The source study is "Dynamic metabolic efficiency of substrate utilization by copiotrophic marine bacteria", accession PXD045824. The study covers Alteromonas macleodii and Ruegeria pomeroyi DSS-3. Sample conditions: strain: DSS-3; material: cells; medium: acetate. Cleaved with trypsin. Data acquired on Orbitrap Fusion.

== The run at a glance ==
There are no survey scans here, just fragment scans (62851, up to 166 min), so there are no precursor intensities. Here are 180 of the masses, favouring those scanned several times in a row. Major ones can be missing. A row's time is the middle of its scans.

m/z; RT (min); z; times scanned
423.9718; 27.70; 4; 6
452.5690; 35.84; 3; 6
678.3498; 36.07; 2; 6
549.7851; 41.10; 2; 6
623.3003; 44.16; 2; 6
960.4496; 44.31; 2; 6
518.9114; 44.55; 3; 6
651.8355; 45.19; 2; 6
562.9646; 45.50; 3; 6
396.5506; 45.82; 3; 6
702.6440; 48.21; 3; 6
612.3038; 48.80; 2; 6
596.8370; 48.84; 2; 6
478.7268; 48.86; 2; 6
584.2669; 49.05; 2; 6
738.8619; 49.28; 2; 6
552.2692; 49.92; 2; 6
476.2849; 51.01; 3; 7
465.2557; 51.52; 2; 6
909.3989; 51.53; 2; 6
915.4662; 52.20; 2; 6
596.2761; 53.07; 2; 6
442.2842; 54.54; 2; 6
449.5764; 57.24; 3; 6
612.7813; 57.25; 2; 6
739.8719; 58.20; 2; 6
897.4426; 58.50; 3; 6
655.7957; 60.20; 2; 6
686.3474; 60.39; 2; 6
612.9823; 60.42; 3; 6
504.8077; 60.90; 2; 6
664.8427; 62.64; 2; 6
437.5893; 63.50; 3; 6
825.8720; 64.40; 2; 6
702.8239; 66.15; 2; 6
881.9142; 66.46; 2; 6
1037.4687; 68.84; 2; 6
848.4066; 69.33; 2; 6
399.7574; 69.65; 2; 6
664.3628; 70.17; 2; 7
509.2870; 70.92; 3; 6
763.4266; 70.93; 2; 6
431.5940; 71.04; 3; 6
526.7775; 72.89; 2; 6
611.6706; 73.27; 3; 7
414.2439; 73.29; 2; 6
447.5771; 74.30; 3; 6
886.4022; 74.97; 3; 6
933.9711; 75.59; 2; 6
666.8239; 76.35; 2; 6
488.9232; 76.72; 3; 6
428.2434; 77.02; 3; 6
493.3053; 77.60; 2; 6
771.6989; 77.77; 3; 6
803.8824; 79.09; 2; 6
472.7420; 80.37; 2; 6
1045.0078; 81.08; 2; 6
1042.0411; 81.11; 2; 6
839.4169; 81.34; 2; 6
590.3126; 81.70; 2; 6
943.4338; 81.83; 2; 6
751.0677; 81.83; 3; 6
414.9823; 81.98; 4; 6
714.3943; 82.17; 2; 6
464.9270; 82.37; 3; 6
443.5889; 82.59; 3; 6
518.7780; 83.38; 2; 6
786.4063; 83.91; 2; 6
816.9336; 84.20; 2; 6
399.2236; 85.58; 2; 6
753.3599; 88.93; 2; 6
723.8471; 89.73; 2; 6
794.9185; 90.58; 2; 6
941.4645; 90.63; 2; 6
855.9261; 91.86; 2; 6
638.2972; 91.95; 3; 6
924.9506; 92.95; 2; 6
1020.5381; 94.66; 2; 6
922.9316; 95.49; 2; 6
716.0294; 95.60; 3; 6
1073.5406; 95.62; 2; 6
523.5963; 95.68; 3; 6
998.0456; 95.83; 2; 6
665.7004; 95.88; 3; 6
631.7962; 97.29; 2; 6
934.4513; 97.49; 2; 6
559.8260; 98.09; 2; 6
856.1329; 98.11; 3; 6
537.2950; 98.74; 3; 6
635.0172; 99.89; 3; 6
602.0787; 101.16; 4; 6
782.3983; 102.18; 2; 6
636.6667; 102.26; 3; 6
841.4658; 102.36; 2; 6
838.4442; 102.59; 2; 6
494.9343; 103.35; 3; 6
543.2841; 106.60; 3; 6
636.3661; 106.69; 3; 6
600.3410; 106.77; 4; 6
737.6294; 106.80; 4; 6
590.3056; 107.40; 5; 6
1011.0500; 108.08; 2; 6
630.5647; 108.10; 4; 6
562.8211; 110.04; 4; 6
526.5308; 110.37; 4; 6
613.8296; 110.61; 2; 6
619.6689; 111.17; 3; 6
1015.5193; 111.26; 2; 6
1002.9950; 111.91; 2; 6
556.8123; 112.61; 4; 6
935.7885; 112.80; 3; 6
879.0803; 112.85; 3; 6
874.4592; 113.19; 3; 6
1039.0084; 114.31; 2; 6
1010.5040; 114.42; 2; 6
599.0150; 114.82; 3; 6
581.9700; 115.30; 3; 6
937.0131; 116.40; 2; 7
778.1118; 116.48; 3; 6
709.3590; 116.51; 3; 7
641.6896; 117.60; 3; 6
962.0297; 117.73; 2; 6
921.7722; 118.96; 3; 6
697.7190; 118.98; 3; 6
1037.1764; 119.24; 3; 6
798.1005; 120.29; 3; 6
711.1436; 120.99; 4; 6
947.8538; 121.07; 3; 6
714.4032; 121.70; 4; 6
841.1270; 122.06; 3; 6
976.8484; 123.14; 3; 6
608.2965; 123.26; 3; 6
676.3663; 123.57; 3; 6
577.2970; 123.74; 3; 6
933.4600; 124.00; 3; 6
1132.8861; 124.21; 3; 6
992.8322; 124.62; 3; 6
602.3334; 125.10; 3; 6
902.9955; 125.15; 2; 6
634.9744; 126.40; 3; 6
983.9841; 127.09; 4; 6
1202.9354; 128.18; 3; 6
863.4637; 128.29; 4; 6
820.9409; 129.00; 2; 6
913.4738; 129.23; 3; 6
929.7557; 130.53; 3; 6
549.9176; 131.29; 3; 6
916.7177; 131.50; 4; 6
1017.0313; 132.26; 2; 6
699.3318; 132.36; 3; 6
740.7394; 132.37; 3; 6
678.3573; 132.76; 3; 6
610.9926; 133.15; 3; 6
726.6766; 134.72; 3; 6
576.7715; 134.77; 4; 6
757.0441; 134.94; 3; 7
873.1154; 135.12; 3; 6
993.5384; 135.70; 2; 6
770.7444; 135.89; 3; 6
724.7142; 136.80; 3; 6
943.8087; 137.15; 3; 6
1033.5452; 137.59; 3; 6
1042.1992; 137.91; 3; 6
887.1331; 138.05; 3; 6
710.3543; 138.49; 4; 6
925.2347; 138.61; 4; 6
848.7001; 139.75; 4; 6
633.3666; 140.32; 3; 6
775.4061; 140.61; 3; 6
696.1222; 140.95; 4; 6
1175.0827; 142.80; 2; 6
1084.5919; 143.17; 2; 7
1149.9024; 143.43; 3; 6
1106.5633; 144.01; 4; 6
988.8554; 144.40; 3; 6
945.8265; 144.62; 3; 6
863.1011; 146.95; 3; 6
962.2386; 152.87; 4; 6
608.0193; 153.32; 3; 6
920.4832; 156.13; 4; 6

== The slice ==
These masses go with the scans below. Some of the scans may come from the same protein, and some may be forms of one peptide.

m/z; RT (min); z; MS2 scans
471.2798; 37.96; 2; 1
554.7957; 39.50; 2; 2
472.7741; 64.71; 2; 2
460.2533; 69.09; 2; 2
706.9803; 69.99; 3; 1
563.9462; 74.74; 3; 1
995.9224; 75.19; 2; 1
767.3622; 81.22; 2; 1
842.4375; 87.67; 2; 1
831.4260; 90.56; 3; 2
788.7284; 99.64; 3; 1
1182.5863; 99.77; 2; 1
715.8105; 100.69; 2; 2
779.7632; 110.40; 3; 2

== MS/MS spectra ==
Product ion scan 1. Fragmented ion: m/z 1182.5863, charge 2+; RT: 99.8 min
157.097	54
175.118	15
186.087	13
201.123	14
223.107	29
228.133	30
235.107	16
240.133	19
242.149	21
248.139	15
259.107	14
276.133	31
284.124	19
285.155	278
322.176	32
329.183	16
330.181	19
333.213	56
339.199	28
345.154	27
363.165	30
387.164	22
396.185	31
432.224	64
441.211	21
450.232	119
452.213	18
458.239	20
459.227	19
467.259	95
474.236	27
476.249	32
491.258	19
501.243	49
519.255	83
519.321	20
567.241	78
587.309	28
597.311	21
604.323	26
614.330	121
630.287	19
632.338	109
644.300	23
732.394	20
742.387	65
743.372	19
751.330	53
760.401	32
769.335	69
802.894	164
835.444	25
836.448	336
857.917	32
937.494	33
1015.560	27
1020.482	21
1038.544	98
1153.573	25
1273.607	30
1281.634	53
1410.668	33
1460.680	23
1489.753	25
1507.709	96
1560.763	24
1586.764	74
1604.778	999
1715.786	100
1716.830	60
Leading candidate: GVQFSLQPPEGADTTPGYSVSVK, probability 99%
Source protein: Uncharacterized protein (SPO3652, Q5LMB1)
What each peak is: y16 1604.78, y8 836.45, b3 285.16, y16²⁺ 802.89, b6-H2O 614.33, b6 632.34, y17-NH3 1715.79, y10 1038.54, y15 1507.71, b5 519.26, PPEGAD internal 567.24, y16-H2O 1586.76, b7-H2O 742.39, b4 432.22, y3 333.21, b2 157.10, y13 1281.63, b5-H2O 501.24, y14 1410.67, y9 937.49, b7 760.40, y17-H2O²⁺ 857.92, QFSL internal 476.25, QF internal 276.13, QFS internal 363.17, VQ internal 228.13, LQP internal 339.20, QFS-H2O internal 345.15, y11 1153.57, LQ internal 242.15, y5 519.32, a5 491.26, PEG internal 284.12, b7-NH3 743.37, QPPE internal 452.21, SLQ internal 329.18, FS internal 235.11, QF-CO internal 248.14, SL internal 201.12

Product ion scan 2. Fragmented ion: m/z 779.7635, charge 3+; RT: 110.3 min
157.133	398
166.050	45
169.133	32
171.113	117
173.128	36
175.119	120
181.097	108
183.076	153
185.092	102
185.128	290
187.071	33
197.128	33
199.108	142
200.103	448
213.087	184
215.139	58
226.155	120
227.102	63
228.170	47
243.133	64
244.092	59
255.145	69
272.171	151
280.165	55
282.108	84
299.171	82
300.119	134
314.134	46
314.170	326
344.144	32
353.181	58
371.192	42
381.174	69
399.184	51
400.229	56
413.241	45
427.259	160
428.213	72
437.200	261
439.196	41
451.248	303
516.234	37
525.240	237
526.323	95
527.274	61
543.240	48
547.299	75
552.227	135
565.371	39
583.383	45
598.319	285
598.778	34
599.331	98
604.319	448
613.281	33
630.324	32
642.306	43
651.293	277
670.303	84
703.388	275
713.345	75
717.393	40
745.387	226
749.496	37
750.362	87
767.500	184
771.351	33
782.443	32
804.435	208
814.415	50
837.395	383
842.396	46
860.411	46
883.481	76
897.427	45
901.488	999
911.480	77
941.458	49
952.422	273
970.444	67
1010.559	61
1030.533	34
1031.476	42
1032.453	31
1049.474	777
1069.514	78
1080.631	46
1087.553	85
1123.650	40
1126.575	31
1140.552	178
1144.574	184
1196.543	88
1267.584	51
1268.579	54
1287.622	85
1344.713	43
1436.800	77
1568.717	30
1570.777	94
Leading candidate: AIEIVKLPESLGGEPTVGFQPR, probability 99%
Source protein: LexA repressor (lexA, Q5LRH4)
What each peak is: y8 901.49, y5 604.32, a2 157.13, b3 314.17, y8²⁺ 451.25, b2 185.13, y6 703.39, y7 804.44, b7 767.50, y11 1144.57, b4 427.26, y2 272.17, y1 175.12, b5 526.32, y15 1570.78, y10 1087.55, b14 1436.80, y8-H2O 883.48, y4 547.30, y2-NH3 255.15, GGE internal 244.09, y3 400.23, b10 1080.63, PES internal 314.13, b7-H2O 749.50, y9 1030.53, PTVGFQ internal 630.32
Probable co-eluting peptide: AQVEDPKSDVAFPDSVVDMMR/3 at m/z 779.37, with b2 200.10, b3 299.17, b4 428.21, y3 437.20, b5 543.24, y4 552.23, y5 651.29, y6 750.36, y7 837.40, y8 952.42, b9 970.44, y9 1049.47, b10 1069.51, b11 1140.55, y10 1196.54, y11 1267.58, b12 1287.62, y14 1568.72

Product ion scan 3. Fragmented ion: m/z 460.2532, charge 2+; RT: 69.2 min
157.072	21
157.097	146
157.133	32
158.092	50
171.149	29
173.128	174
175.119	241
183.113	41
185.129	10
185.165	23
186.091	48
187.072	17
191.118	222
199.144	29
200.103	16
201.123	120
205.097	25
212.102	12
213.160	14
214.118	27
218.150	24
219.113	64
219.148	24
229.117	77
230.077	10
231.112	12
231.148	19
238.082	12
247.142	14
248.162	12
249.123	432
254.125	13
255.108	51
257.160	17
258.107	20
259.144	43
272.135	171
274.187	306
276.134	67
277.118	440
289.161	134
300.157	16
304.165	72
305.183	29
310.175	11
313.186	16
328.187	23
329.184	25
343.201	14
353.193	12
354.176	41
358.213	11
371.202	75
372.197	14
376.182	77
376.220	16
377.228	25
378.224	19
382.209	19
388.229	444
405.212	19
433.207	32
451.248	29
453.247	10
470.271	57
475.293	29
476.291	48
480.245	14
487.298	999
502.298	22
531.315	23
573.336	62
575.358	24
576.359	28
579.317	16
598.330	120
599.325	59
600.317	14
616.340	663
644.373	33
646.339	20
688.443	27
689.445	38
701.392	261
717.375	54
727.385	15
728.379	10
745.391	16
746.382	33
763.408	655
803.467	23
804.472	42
Leading candidate: GVFEVVNR, probability 99%
Source protein: Uncharacterized protein (SPO3652, Q5LMB1)
What each peak is: y4 487.30, y5 616.34, y6 763.41, y3 388.23, FE internal 277.12, FE-CO internal 249.12, y1 175.12, y2-NH3 272.14, b2 157.10, y2 289.16, y5-H2O 598.33, EV-CO internal 201.12, EV internal 229.12, y3-NH3 371.20, b3 304.17, y4-NH3 470.27, y1-NH3 158.09, y6-NH3 746.38, b4 433.21, VV internal 199.14, VV-CO internal 171.15, precursor-H2O²⁺ 451.25, VN internal 214.12, VF-CO internal 219.15, EVV internal 328.19, a4 405.21, y6²⁺ 382.21, VVN internal 313.19, b7 745.39, y5-NH3²⁺ 300.16, VF internal 247.14, EVV-H2O internal 310.18
Probable co-eluting peptide: AFGAAIDVR/2 at m/z 460.25, with b2 219.11, y2 274.19, b3 276.13, y4 502.30, y5 573.34, y6 644.37, y7 701.39

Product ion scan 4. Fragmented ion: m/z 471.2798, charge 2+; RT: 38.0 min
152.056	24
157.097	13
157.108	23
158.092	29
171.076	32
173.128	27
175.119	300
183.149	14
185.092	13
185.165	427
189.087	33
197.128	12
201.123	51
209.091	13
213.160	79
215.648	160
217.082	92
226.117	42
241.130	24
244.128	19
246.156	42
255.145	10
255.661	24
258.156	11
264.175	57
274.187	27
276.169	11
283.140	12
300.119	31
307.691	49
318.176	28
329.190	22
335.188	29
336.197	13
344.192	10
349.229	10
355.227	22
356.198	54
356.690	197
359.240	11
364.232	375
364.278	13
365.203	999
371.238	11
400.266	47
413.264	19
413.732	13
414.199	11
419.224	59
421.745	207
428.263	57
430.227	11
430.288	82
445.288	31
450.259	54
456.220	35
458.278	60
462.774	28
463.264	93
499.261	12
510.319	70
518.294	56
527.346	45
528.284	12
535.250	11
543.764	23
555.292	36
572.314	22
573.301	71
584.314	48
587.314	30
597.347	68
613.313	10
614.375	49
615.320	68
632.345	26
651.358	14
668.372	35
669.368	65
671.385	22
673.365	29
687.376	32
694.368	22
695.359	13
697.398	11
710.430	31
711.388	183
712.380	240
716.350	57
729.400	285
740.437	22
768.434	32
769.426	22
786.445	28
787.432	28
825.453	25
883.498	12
Leading candidate: VLPSDRVR, probability 99%
Source protein: LexA repressor (lexA, Q5LRH4)
What each peak is: y6²⁺ 365.20, a2 185.17, y1 175.12, y6 729.40, y6-NH3 712.38, y7²⁺ 421.75, y6-NH3²⁺ 356.69, y6-H2O 711.39, y3 430.29, b2 213.16, y5-NH3 615.32, y6-H2O²⁺ 356.20, PSDRV internal 555.29, PSDR internal 456.22, b6 668.37, PSD internal 300.12, y1-NH3 158.09, y2 274.19, y5 632.35, y7-NH3 825.45, y1-H2O 157.11, y3-NH3 413.26, PS internal 185.09, PS-CO internal 157.10, y4-NH3 528.28

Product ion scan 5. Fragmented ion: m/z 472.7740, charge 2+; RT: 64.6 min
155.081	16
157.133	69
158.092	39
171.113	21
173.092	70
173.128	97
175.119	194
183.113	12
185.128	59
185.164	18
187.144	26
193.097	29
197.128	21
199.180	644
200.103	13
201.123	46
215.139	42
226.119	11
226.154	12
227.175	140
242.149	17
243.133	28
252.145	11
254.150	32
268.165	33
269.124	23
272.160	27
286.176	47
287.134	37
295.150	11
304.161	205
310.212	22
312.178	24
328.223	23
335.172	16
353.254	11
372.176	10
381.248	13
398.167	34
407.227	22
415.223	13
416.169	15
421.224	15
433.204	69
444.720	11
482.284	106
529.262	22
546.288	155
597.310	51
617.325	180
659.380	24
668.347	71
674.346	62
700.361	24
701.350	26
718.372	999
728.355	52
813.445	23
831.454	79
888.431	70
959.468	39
Leading candidate: LITALEER, probability 99%
Source protein: LexA repressor (lexA, Q5LRH4)
What each peak is: y6 718.37, a2 199.18, y2 304.16, y1 175.12, y5 617.33, y4 546.29, b2 227.18, y7 831.45, TA internal 173.09, y3 433.20, IT internal 215.14, y1-NH3 158.09, y2-NH3 287.13, LE internal 243.13, IT-CO internal 187.14, y6-NH3 701.35, y6-H2O 700.36, y7-H2O 813.45, b3 328.22, y4-NH3 529.26, y7-H2O²⁺ 407.23, b3-H2O 310.21, IT-H2O internal 197.13, TA-H2O internal 155.08, b4-H2O 381.25, LEE internal 372.18
Probable co-eluting peptide: IATVAAGYADGLHR/3 at m/z 472.25, with b2 185.13, b3 286.18, y2 312.18, y4 482.28, y5 597.31, y6 668.35, y8 888.43, y9 959.47

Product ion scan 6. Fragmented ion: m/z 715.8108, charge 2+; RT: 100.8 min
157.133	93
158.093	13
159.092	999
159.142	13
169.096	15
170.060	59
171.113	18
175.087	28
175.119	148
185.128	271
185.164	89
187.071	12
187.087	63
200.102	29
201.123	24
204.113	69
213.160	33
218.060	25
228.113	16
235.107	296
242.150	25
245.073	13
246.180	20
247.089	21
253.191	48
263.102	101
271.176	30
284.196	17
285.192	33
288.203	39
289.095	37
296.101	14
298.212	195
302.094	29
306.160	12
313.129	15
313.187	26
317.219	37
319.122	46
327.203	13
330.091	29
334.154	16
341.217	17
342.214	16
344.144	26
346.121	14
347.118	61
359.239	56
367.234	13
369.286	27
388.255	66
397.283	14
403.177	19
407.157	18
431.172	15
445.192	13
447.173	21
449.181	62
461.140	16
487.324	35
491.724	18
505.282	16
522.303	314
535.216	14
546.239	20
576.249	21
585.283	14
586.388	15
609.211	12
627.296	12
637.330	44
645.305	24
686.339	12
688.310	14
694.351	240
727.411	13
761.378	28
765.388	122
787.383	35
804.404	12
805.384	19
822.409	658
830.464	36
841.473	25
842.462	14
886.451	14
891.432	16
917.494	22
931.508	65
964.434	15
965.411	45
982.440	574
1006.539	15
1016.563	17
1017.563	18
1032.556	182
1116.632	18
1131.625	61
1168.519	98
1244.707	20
Leading candidate: DFWC[Carbamidomethyl]GAGDYAIR, probability 99%
Source protein: Uncharacterized protein (SPO3652, Q5LMB1)
What each peak is: imm W 159.09, y8 822.41, y9 982.44, y4 522.30, a2 235.11, y6 694.35, y1 175.12, y7 765.39, b2 263.10, y10 1168.52, b3 449.18, WC[Carbamidomethyl] internal 347.12, y3 359.24, WC[Carbamidomethyl]-CO internal 319.12, y9-NH3 965.41, y5 637.33, y2 288.20, C[Carbamidomethyl]GA internal 289.10, y2-NH3 271.18, C[Carbamidomethyl]G internal 218.06, y10-NH3²⁺ 576.25, y8-NH3 805.38, y9²⁺ 491.72, AGDY internal 407.16, FW internal 334.15, y4-NH3 505.28, y3-NH3 342.21, y9-H2O 964.43, b3-H2O 431.17, y1-NH3 158.09, y8-H2O 804.40, FW-CO internal 306.16, b4 609.21
Probable co-eluting peptide: LALVTTDEVVAAVK/2 at m/z 714.92, with b2 185.13, y2 246.18, b3 298.21, y3 317.22, y4 388.26, b4 397.28, y5 487.32, y6 586.39, y8 830.46, y9 931.51, y10 1032.56, y11 1131.63, y12 1244.71

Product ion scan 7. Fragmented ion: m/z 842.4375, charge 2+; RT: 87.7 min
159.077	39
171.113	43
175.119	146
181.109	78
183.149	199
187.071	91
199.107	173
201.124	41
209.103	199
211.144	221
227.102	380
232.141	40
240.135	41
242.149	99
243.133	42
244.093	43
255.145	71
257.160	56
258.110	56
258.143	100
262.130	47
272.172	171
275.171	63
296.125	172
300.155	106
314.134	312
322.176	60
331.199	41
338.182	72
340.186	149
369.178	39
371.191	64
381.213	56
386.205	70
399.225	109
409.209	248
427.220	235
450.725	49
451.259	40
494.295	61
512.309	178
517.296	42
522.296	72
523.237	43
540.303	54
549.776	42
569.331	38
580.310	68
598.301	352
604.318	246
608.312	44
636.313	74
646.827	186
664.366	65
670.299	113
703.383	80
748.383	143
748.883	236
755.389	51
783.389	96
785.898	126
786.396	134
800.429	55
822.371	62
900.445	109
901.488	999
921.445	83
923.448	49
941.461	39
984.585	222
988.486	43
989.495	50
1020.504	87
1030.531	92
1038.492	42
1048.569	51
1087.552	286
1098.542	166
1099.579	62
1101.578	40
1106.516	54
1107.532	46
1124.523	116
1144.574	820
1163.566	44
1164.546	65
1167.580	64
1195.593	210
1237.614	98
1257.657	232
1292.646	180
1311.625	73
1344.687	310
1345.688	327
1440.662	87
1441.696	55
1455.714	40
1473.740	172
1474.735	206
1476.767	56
Compared with scan 2, the neutral mass is about 653.41 Da lighter. The peaks in common include that scan's y1, y2, y5, y6, y8, y9, y10 and y11. Shifted by that mass: scan 2's b10 to 427.22 (b4 here), b14 to 783.39 (b8 here).
Leading candidate: LPESLGGEPTVGFQPR, probability 99%
Source protein: LexA repressor (lexA, Q5LRH4)
What each peak is: y8 901.49, y11 1144.57, PE internal 227.10, y13 isotope 1345.69, PES internal 314.13, y13 1344.69, y10 1087.55, b4-H2O 409.21, y5 604.32, b4 427.22, y12 1257.66, b2 211.14, y14 isotope 1474.74, a2 183.15, a5 512.31, PT internal 199.11, PES-H2O internal 296.13, y14 1473.74, y2 272.17, b3 340.19, y1 175.12, y15²⁺ isotope 786.40, y15²⁺ 785.90, a4 399.23, SLG internal 258.14, b8 783.39, y9 1030.53, GE internal 187.07, y6 703.38, b5-H2O 522.30, y2-NH3 255.15, b3-H2O 322.18, b5 540.30, a8 755.39, GGE internal 244.09, LG internal 171.11, SL internal 201.12, SLG-H2O internal 240.14, y14-H2O 1455.71, GE-CO internal 159.08

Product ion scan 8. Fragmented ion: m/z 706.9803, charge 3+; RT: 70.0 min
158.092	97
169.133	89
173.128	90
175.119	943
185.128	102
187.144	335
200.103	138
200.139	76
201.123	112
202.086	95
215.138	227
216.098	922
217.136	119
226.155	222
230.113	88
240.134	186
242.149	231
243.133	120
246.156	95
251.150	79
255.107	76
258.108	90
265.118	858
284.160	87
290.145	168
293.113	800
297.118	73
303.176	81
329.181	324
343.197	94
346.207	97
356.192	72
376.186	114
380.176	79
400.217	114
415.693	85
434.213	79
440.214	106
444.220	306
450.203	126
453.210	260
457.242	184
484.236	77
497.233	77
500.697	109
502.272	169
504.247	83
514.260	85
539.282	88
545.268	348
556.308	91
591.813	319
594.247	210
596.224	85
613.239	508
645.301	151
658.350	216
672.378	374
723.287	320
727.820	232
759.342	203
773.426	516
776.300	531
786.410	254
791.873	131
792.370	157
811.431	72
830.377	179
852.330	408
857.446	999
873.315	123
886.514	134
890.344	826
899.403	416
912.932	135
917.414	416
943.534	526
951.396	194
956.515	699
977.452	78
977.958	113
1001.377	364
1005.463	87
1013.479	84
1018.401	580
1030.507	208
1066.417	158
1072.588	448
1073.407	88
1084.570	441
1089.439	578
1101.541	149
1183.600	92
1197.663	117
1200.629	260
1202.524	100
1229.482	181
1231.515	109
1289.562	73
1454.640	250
Leading candidate: KVGDNMNASLAQNYC[Carbamidomethyl]YDR, probability 99%
Source protein: Uncharacterized protein (SPO3652, Q5LMB1)
What each peak is: y1 175.12, y6 890.34, y7 1018.40, y8 1089.44, y5 776.30, y4 613.24, b9 917.41, b9-H2O 899.40, y7-NH3 1001.38, y3 453.21, b10 1030.51, b7 759.34, b8 830.38, y2 290.15, b6 645.30, b11 1101.54, b9-H2O²⁺ 450.20, y6-NH3 873.32, b4 400.22, y7-H2O²⁺ 500.70, y9 1202.52, y1-NH3 158.09, ASLA internal 343.20, b8²⁺ 415.69, b5 514.26, b10-NH3 1013.48, b7²⁺ 380.18, b5-NH3 497.23, y10 1289.56
Probable co-eluting peptide: TNLQVAQITGPDR/2 at m/z 706.88, with b2 216.10, b3 329.18, y4 444.22, b4 457.24, y5 545.27, b5 556.31, y6 658.35, y7 786.41, y8 857.45, y9 956.52, y10 1084.57, y11 1197.66

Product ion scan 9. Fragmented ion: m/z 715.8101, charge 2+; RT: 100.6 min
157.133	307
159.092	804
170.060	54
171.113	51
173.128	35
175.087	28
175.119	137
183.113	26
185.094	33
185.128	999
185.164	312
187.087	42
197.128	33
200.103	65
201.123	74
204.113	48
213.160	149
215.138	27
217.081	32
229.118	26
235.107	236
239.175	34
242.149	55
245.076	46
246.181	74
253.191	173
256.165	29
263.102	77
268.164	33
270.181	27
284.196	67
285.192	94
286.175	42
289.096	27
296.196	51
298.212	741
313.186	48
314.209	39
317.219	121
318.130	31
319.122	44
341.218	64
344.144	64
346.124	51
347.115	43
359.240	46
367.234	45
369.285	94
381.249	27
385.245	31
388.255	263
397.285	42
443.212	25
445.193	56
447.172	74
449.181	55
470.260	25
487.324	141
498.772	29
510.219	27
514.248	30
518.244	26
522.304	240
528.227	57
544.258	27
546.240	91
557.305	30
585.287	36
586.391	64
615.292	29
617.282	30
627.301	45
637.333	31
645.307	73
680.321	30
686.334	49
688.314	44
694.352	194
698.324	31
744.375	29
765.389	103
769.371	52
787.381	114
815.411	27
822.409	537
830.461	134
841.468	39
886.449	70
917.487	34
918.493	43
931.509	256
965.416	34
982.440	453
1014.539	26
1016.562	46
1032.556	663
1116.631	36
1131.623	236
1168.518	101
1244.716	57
The same precursor as scan 6 and at about the same time. Recurring here: that scan's y3, y4, y5, y6, y7, y8, y9 and y10.
Leading candidate: DFWC[Carbamidomethyl]GAGDYAIR, probability 99%
Source protein: Uncharacterized protein (SPO3652, Q5LMB1)
What each peak is: imm W 159.09, y8 822.41, y9 982.44, y4 522.30, a2 235.11, y6 694.35, y1 175.12, y7 765.39, y10 1168.52, b2 263.10, b3 449.18, y3 359.24, y9-NH3 965.42, y5 637.33, C[Carbamidomethyl]GA internal 289.10
Probable co-eluting peptide: LALVTTDEVVAAVK/2 at m/z 714.92, with b2 185.13, y2 246.18, b3 298.21, y3 317.22, y4 388.26, y5 487.32, y6 586.39, y8 830.46, y9 931.51, y10 1032.56, y11 1131.62, y12 1244.72

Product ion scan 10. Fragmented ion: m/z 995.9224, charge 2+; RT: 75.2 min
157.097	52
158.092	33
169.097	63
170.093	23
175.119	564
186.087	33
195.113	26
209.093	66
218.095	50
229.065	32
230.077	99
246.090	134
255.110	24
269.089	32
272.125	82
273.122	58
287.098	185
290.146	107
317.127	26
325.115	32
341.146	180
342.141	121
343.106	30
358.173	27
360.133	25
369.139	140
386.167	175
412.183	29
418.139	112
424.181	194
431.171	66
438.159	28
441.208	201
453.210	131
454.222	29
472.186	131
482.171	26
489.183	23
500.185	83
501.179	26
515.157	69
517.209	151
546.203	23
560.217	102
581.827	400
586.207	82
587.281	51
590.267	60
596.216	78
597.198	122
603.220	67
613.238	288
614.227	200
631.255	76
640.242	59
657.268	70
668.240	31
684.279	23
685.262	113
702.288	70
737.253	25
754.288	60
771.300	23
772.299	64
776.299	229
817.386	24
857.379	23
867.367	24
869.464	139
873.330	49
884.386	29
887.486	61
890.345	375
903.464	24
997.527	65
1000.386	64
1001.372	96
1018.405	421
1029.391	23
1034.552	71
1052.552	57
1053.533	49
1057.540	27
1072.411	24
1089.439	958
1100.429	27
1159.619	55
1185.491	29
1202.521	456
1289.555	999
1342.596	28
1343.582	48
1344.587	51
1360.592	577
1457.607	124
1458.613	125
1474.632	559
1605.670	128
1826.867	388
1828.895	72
Compared with scan 8, this peptide measures about 128.09 Da lighter. Shared peaks include that scan's y3, y4, y5, y6, y7, y8, y9 and y10. Moved by the same mass: scan 8's b4 to 272.13 (b3 here), b5 to 386.17 (b4 here), b6 to 517.21 (b5 here), b7 to 631.26 (b6 here), b8 to 702.29 (b7 here).
Leading candidate: VGDNMNASLAQNYC[Carbamidomethyl]YDR, probability 99%
Source protein: Uncharacterized protein (SPO3652, Q5LMB1)
What each peak is: y10 1289.56, y8 1089.44, y11 1360.59, y1 175.12, y12 1474.63, y9 1202.52, y7 1018.41, y6 890.35, y4 613.24, y5 776.30, b6-NH3 614.23, GDN internal 287.10, b4 386.17, b5 517.21, b4-NH3 369.14, NM internal 246.09, y3 453.21, y13 1605.67, y12-NH3 isotope 1458.61, y12-NH3 1457.61, b7-NH3 685.26, GDNM internal 418.14, y2 290.15, DN internal 230.08, y7-NH3 1001.37, b5-NH3 500.19, b3 272.13, y4-NH3 596.22, b6 631.26, b7 702.29, NMNA internal 431.17, b8-NH3 772.30, y7-H2O 1000.39, y2-NH3 273.12, b2 157.10, y11-NH3 isotope 1344.59, NM-CO internal 218.10, y11-NH3 1343.58, NA internal 186.09, y1-NH3 158.09, b9-H2O 884.39, y9-NH3 1185.49, y11-H2O 1342.60, a4 358.17, MNA internal 317.13, NMN internal 360.13, y8-NH3 1072.41, b7-H2O 684.28, b8-H2O 771.30

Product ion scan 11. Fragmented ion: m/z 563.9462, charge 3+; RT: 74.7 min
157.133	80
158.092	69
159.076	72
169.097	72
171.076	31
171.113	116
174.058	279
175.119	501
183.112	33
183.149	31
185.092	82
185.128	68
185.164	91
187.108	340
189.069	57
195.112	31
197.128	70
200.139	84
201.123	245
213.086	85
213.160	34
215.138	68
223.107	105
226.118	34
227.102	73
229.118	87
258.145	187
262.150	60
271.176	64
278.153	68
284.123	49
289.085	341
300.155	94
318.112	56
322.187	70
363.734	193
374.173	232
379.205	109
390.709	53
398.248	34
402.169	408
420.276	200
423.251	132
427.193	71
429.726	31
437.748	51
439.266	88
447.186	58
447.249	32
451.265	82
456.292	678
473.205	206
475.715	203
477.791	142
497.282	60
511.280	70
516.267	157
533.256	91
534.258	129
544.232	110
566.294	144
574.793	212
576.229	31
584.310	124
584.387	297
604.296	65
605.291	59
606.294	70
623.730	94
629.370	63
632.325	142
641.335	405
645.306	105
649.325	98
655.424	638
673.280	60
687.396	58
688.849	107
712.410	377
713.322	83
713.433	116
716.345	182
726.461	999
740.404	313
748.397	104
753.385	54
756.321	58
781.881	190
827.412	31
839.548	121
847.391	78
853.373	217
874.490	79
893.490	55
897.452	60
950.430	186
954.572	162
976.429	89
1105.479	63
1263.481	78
Leading candidate: RLQADGVPPSFDEMK, probability 90%
Source protein: LexA repressor (lexA, Q5LRH4)
What each peak is: b6 641.34, a7 712.41, b7 740.40, y7 853.37, y8²⁺ 475.72, y8 950.43, b5-H2O 566.29, b5 584.31, y7²⁺ 427.19, b10²⁺ 511.28, y2 278.15, y6 756.32, b3 398.25

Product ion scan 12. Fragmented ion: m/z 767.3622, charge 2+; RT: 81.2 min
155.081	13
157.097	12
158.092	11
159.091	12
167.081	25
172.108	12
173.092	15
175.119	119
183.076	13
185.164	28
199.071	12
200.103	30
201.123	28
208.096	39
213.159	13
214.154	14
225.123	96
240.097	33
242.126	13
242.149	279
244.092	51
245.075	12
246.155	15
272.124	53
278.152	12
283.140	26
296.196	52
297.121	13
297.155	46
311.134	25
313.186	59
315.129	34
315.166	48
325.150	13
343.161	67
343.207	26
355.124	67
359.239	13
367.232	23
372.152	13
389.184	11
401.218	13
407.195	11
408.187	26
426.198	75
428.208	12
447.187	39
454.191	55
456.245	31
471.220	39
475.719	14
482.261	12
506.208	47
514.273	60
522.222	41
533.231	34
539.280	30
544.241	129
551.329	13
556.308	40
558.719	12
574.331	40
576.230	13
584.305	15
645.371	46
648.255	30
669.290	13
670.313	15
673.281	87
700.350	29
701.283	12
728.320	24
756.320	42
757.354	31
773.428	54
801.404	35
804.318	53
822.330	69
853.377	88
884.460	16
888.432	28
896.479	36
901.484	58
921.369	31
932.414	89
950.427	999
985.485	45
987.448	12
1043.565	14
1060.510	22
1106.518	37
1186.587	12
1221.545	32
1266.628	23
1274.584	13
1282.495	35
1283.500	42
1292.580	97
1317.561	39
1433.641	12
Compared with scan 11, this peptide measures about 156.11 Da lighter. Recurring here: scan 11's y2, y6, y7, y8 and y8²⁺. Moved by the same mass: that scan's b7 to 584.31 (b6 here).
Leading candidate: LQADGVPPSFDEMK, probability 99%
Source protein: LexA repressor (lexA, Q5LRH4)
What each peak is: y8 950.43, b2 242.15, PPSFD internal 544.24, y12 1292.58, b2-NH3 225.12, y8-H2O 932.41, y7 853.38, PPSFDE internal 673.28, ADGV internal 343.16, b3 313.19, DGV internal 272.12, ADG internal 244.09, y6 756.32, y4 522.22, a6 556.31, PSFD internal 447.19, y10 1106.52, QAD internal 315.13, y11 1221.55, QA internal 200.10, b6 584.31, y8²⁺ 475.72, a2 214.15, QADG internal 372.15, y5 669.29, PSFDE internal 576.23, QA-CO internal 172.11, GV internal 157.10, y2 278.15, DE internal 245.08, y3-H2O 389.18, y3 407.20
Probable co-eluting peptide: ASGDARPGFVEDDPSTWGNPAR/3 at m/z 768.02, with y1 175.12, y2 246.16, y3 343.21, y5 514.27, y6 700.35, y7 801.40, y8 888.43, y9 985.49, b13 1317.56

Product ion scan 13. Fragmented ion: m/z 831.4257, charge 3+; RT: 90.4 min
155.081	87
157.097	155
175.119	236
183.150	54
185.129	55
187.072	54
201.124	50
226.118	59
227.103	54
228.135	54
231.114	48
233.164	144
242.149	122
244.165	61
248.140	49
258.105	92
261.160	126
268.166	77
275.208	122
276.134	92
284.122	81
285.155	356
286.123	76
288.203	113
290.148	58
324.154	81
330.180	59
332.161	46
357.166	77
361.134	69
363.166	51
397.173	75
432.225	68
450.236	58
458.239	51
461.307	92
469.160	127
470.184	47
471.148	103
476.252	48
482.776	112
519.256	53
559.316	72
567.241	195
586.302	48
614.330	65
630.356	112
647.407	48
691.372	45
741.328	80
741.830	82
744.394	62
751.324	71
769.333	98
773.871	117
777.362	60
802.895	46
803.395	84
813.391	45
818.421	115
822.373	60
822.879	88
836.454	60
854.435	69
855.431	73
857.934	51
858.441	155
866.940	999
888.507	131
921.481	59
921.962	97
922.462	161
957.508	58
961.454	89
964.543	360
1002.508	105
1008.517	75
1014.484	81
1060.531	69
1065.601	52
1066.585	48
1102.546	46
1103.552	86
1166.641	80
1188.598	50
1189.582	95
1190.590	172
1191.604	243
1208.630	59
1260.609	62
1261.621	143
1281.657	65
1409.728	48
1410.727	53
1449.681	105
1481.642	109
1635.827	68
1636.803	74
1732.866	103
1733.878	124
Compared with scan 1, this peptide measures about 128.10 Da heavier. Shared peaks include scan 1's b2, b3, b4 and b5. Moved by the same mass: scan 1's y3 to 461.31 (y4 here), y5 to 647.41 (y6 here), y8 to 964.54 (y9 here), y9 to 1065.60 (y10 here), y10 to 1166.64 (y11 here).
Leading candidate: GVQFSLQPPEGADTTPGYSVSVKK, probability 99%
Source protein: Uncharacterized protein (SPO3652, Q5LMB1)
What each peak is: y17²⁺ 866.94, y9 964.54, b3 285.16, PPEGAD internal 567.24, y18-NH3²⁺ 922.46, b2 157.10, y17 isotope 1733.88, y2 275.21, y16²⁺ 818.42, y9²⁺ 482.78, y17 1732.87, y18-H2O²⁺ 921.96, y4 461.31, PPE internal 324.15, PEG internal 284.12, y11 1166.64, y16 1635.83, b4 432.23, b6-H2O 614.33, y12 1281.66, y14 isotope 1410.73, b5 519.26, y10 1065.60, y17-H2O²⁺ 857.93, QFS internal 363.17, y6 647.41, QFSL internal 476.25, y14 1409.73
Probable co-eluting peptide: LPGMASTFYTTQVSR/2 at m/z 829.91, with y1 175.12, b3 268.17, y6 691.37, y7 854.44, y9 1102.55, y10 1189.58

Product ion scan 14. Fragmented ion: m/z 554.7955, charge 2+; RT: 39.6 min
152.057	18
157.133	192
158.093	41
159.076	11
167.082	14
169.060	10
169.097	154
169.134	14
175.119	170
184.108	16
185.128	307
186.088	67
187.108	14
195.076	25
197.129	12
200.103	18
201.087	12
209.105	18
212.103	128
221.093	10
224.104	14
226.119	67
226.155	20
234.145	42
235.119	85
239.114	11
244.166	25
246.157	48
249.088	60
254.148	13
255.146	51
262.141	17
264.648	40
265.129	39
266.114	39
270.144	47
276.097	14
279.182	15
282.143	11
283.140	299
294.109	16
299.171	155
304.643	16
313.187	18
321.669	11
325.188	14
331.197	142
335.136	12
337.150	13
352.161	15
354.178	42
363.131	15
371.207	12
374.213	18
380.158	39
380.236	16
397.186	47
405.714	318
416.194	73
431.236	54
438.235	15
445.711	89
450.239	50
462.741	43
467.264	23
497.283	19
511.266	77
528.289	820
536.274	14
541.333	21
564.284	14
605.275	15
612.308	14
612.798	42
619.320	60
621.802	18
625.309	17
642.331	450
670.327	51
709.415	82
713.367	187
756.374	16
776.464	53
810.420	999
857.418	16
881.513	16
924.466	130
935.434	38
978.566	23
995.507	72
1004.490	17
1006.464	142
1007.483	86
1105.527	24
Leading candidate: LANPANPGQAR, probability 99%
Source protein: Lipoprotein (SPO2856, Q5LPJ2)
What each peak is: y8 810.42, y5 528.29, y6 642.33, y8²⁺ 405.71, b2 185.13, ANP internal 283.14, a2 157.13, y7 713.37, y1 175.12, b3 299.17, PA internal 169.10, y9 924.47, NP internal 212.10, y5-NH3 511.27, y10 995.51, AN internal 186.09, y4 431.24, b5-NH3 450.24, y2 246.16, NPAN internal 397.19, y9²⁺ 462.74, ANPA internal 354.18, y1-NH3 158.09, y5²⁺ 264.65, b5 467.26, y3 374.21, QA internal 200.10, y6-NH3 625.31, NP-CO internal 184.11, y6²⁺ 321.67, b3-NH3 282.14
Probable co-eluting peptide: KPATPAPLPSK/2 at m/z 553.83, with b2 226.16, y2 234.15, y3 331.20, y5 541.33, b8 776.46, y9 881.51, y10 978.57

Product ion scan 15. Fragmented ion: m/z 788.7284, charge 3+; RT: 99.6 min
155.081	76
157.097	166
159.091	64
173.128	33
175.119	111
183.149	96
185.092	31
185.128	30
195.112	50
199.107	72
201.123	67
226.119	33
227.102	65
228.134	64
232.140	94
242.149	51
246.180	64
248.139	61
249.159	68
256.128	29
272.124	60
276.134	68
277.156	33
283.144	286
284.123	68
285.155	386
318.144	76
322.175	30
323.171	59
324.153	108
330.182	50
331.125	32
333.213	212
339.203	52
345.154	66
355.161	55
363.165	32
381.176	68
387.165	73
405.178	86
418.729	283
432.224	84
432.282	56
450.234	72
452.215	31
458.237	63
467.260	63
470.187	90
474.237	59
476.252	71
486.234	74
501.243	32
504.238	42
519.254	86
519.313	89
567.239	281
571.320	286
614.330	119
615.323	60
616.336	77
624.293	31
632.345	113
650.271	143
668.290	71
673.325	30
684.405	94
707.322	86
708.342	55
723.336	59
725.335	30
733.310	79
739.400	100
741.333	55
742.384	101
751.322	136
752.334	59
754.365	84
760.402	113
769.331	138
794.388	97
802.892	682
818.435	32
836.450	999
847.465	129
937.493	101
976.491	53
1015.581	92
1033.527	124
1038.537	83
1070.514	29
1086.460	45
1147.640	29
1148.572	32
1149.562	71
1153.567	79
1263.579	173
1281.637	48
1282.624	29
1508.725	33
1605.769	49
The same neutral mass as scan 1, at another charge and at about the same time. Shared peaks include scan 1's y3, y5, y8, y9, y10, y11, y13 and y16²⁺.
Leading candidate: GVQFSLQPPEGADTTPGYSVSVK, probability 99%
Source protein: Uncharacterized protein (SPO3652, Q5LMB1)
What each peak is: y8 836.45, y16²⁺ 802.89, b3 285.16, y8²⁺ 418.73, PPEGAD internal 567.24, y3 333.21, b2 157.10, b6-H2O 614.33, b6 632.35, b7 760.40, PPE internal 324.15, b7-H2O 742.38, y9 937.49, y7 739.40, y16-NH3²⁺ 794.39, PEGAD internal 470.19, y5 519.31, b5 519.25, PGYS internal 405.18, b4 432.22, y15²⁺ 754.37, y10 1038.54, y11 1153.57, PG internal 155.08, PGY internal 318.14, TP internal 199.11, QFSL internal 476.25, PEG internal 284.12, PPEG internal 381.18, QF internal 276.13, SL internal 201.12, QFS-H2O internal 345.15, PE internal 227.10, VQ internal 228.13, y2 246.18, QF-CO internal 248.14, b6-NH3 615.32, QPP internal 323.17, y4 432.28, PEGA internal 355.16, LQP internal 339.20, LQ internal 242.15, PP internal 195.11, y13 1281.64, QP internal 226.12, SL-CO internal 173.13, b5-H2O 501.24, QFS internal 363.17, y8-H2O 818.44, QPPE internal 452.22, TPG internal 256.13

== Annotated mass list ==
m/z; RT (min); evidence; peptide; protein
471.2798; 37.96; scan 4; VLPSDRVR; lexA
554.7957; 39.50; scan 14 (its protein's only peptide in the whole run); LANPANPGQAR; Lipoprotein (Q5LPJ2) (rests on one peptide)
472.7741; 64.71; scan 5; LITALEER; lexA
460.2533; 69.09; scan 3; GVFEVVNR; Uncharacterized protein (Q5LMB1)
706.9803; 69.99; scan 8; KVGDNMNASLAQNYC[Carbamidomethyl]YDR; Uncharacterized protein (Q5LMB1)
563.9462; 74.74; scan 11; RLQADGVPPSFDEMK; lexA
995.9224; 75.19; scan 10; VGDNMNASLAQNYC[Carbamidomethyl]YDR; Uncharacterized protein (Q5LMB1)
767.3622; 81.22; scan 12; LQADGVPPSFDEMK; lexA
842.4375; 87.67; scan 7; LPESLGGEPTVGFQPR; lexA
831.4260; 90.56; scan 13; GVQFSLQPPEGADTTPGYSVSVKK; Uncharacterized protein (Q5LMB1)
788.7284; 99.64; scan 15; GVQFSLQPPEGADTTPGYSVSVK; Uncharacterized protein (Q5LMB1)
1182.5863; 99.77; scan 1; GVQFSLQPPEGADTTPGYSVSVK; Uncharacterized protein (Q5LMB1)
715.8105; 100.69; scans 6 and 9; DFWC[Carbamidomethyl]GAGDYAIR; Uncharacterized protein (Q5LMB1)
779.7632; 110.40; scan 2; AIEIVKLPESLGGEPTVGFQPR; lexA

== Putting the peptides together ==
- Scans 1, 3, 6, 8, 9, 10, 13 and 15: 6 peptides of Uncharacterized protein (SPO3652, Q5LMB1). These scans cover residues 76-83, 90-101 and 128-168 of its 177 residues.
- Scans 2, 4, 5, 7, 11 and 12: 6 peptides of LexA repressor (lexA, Q5LRH4). These scans cover residues 16-30, 44-51, 63-84 and 212-219 of its 231 residues.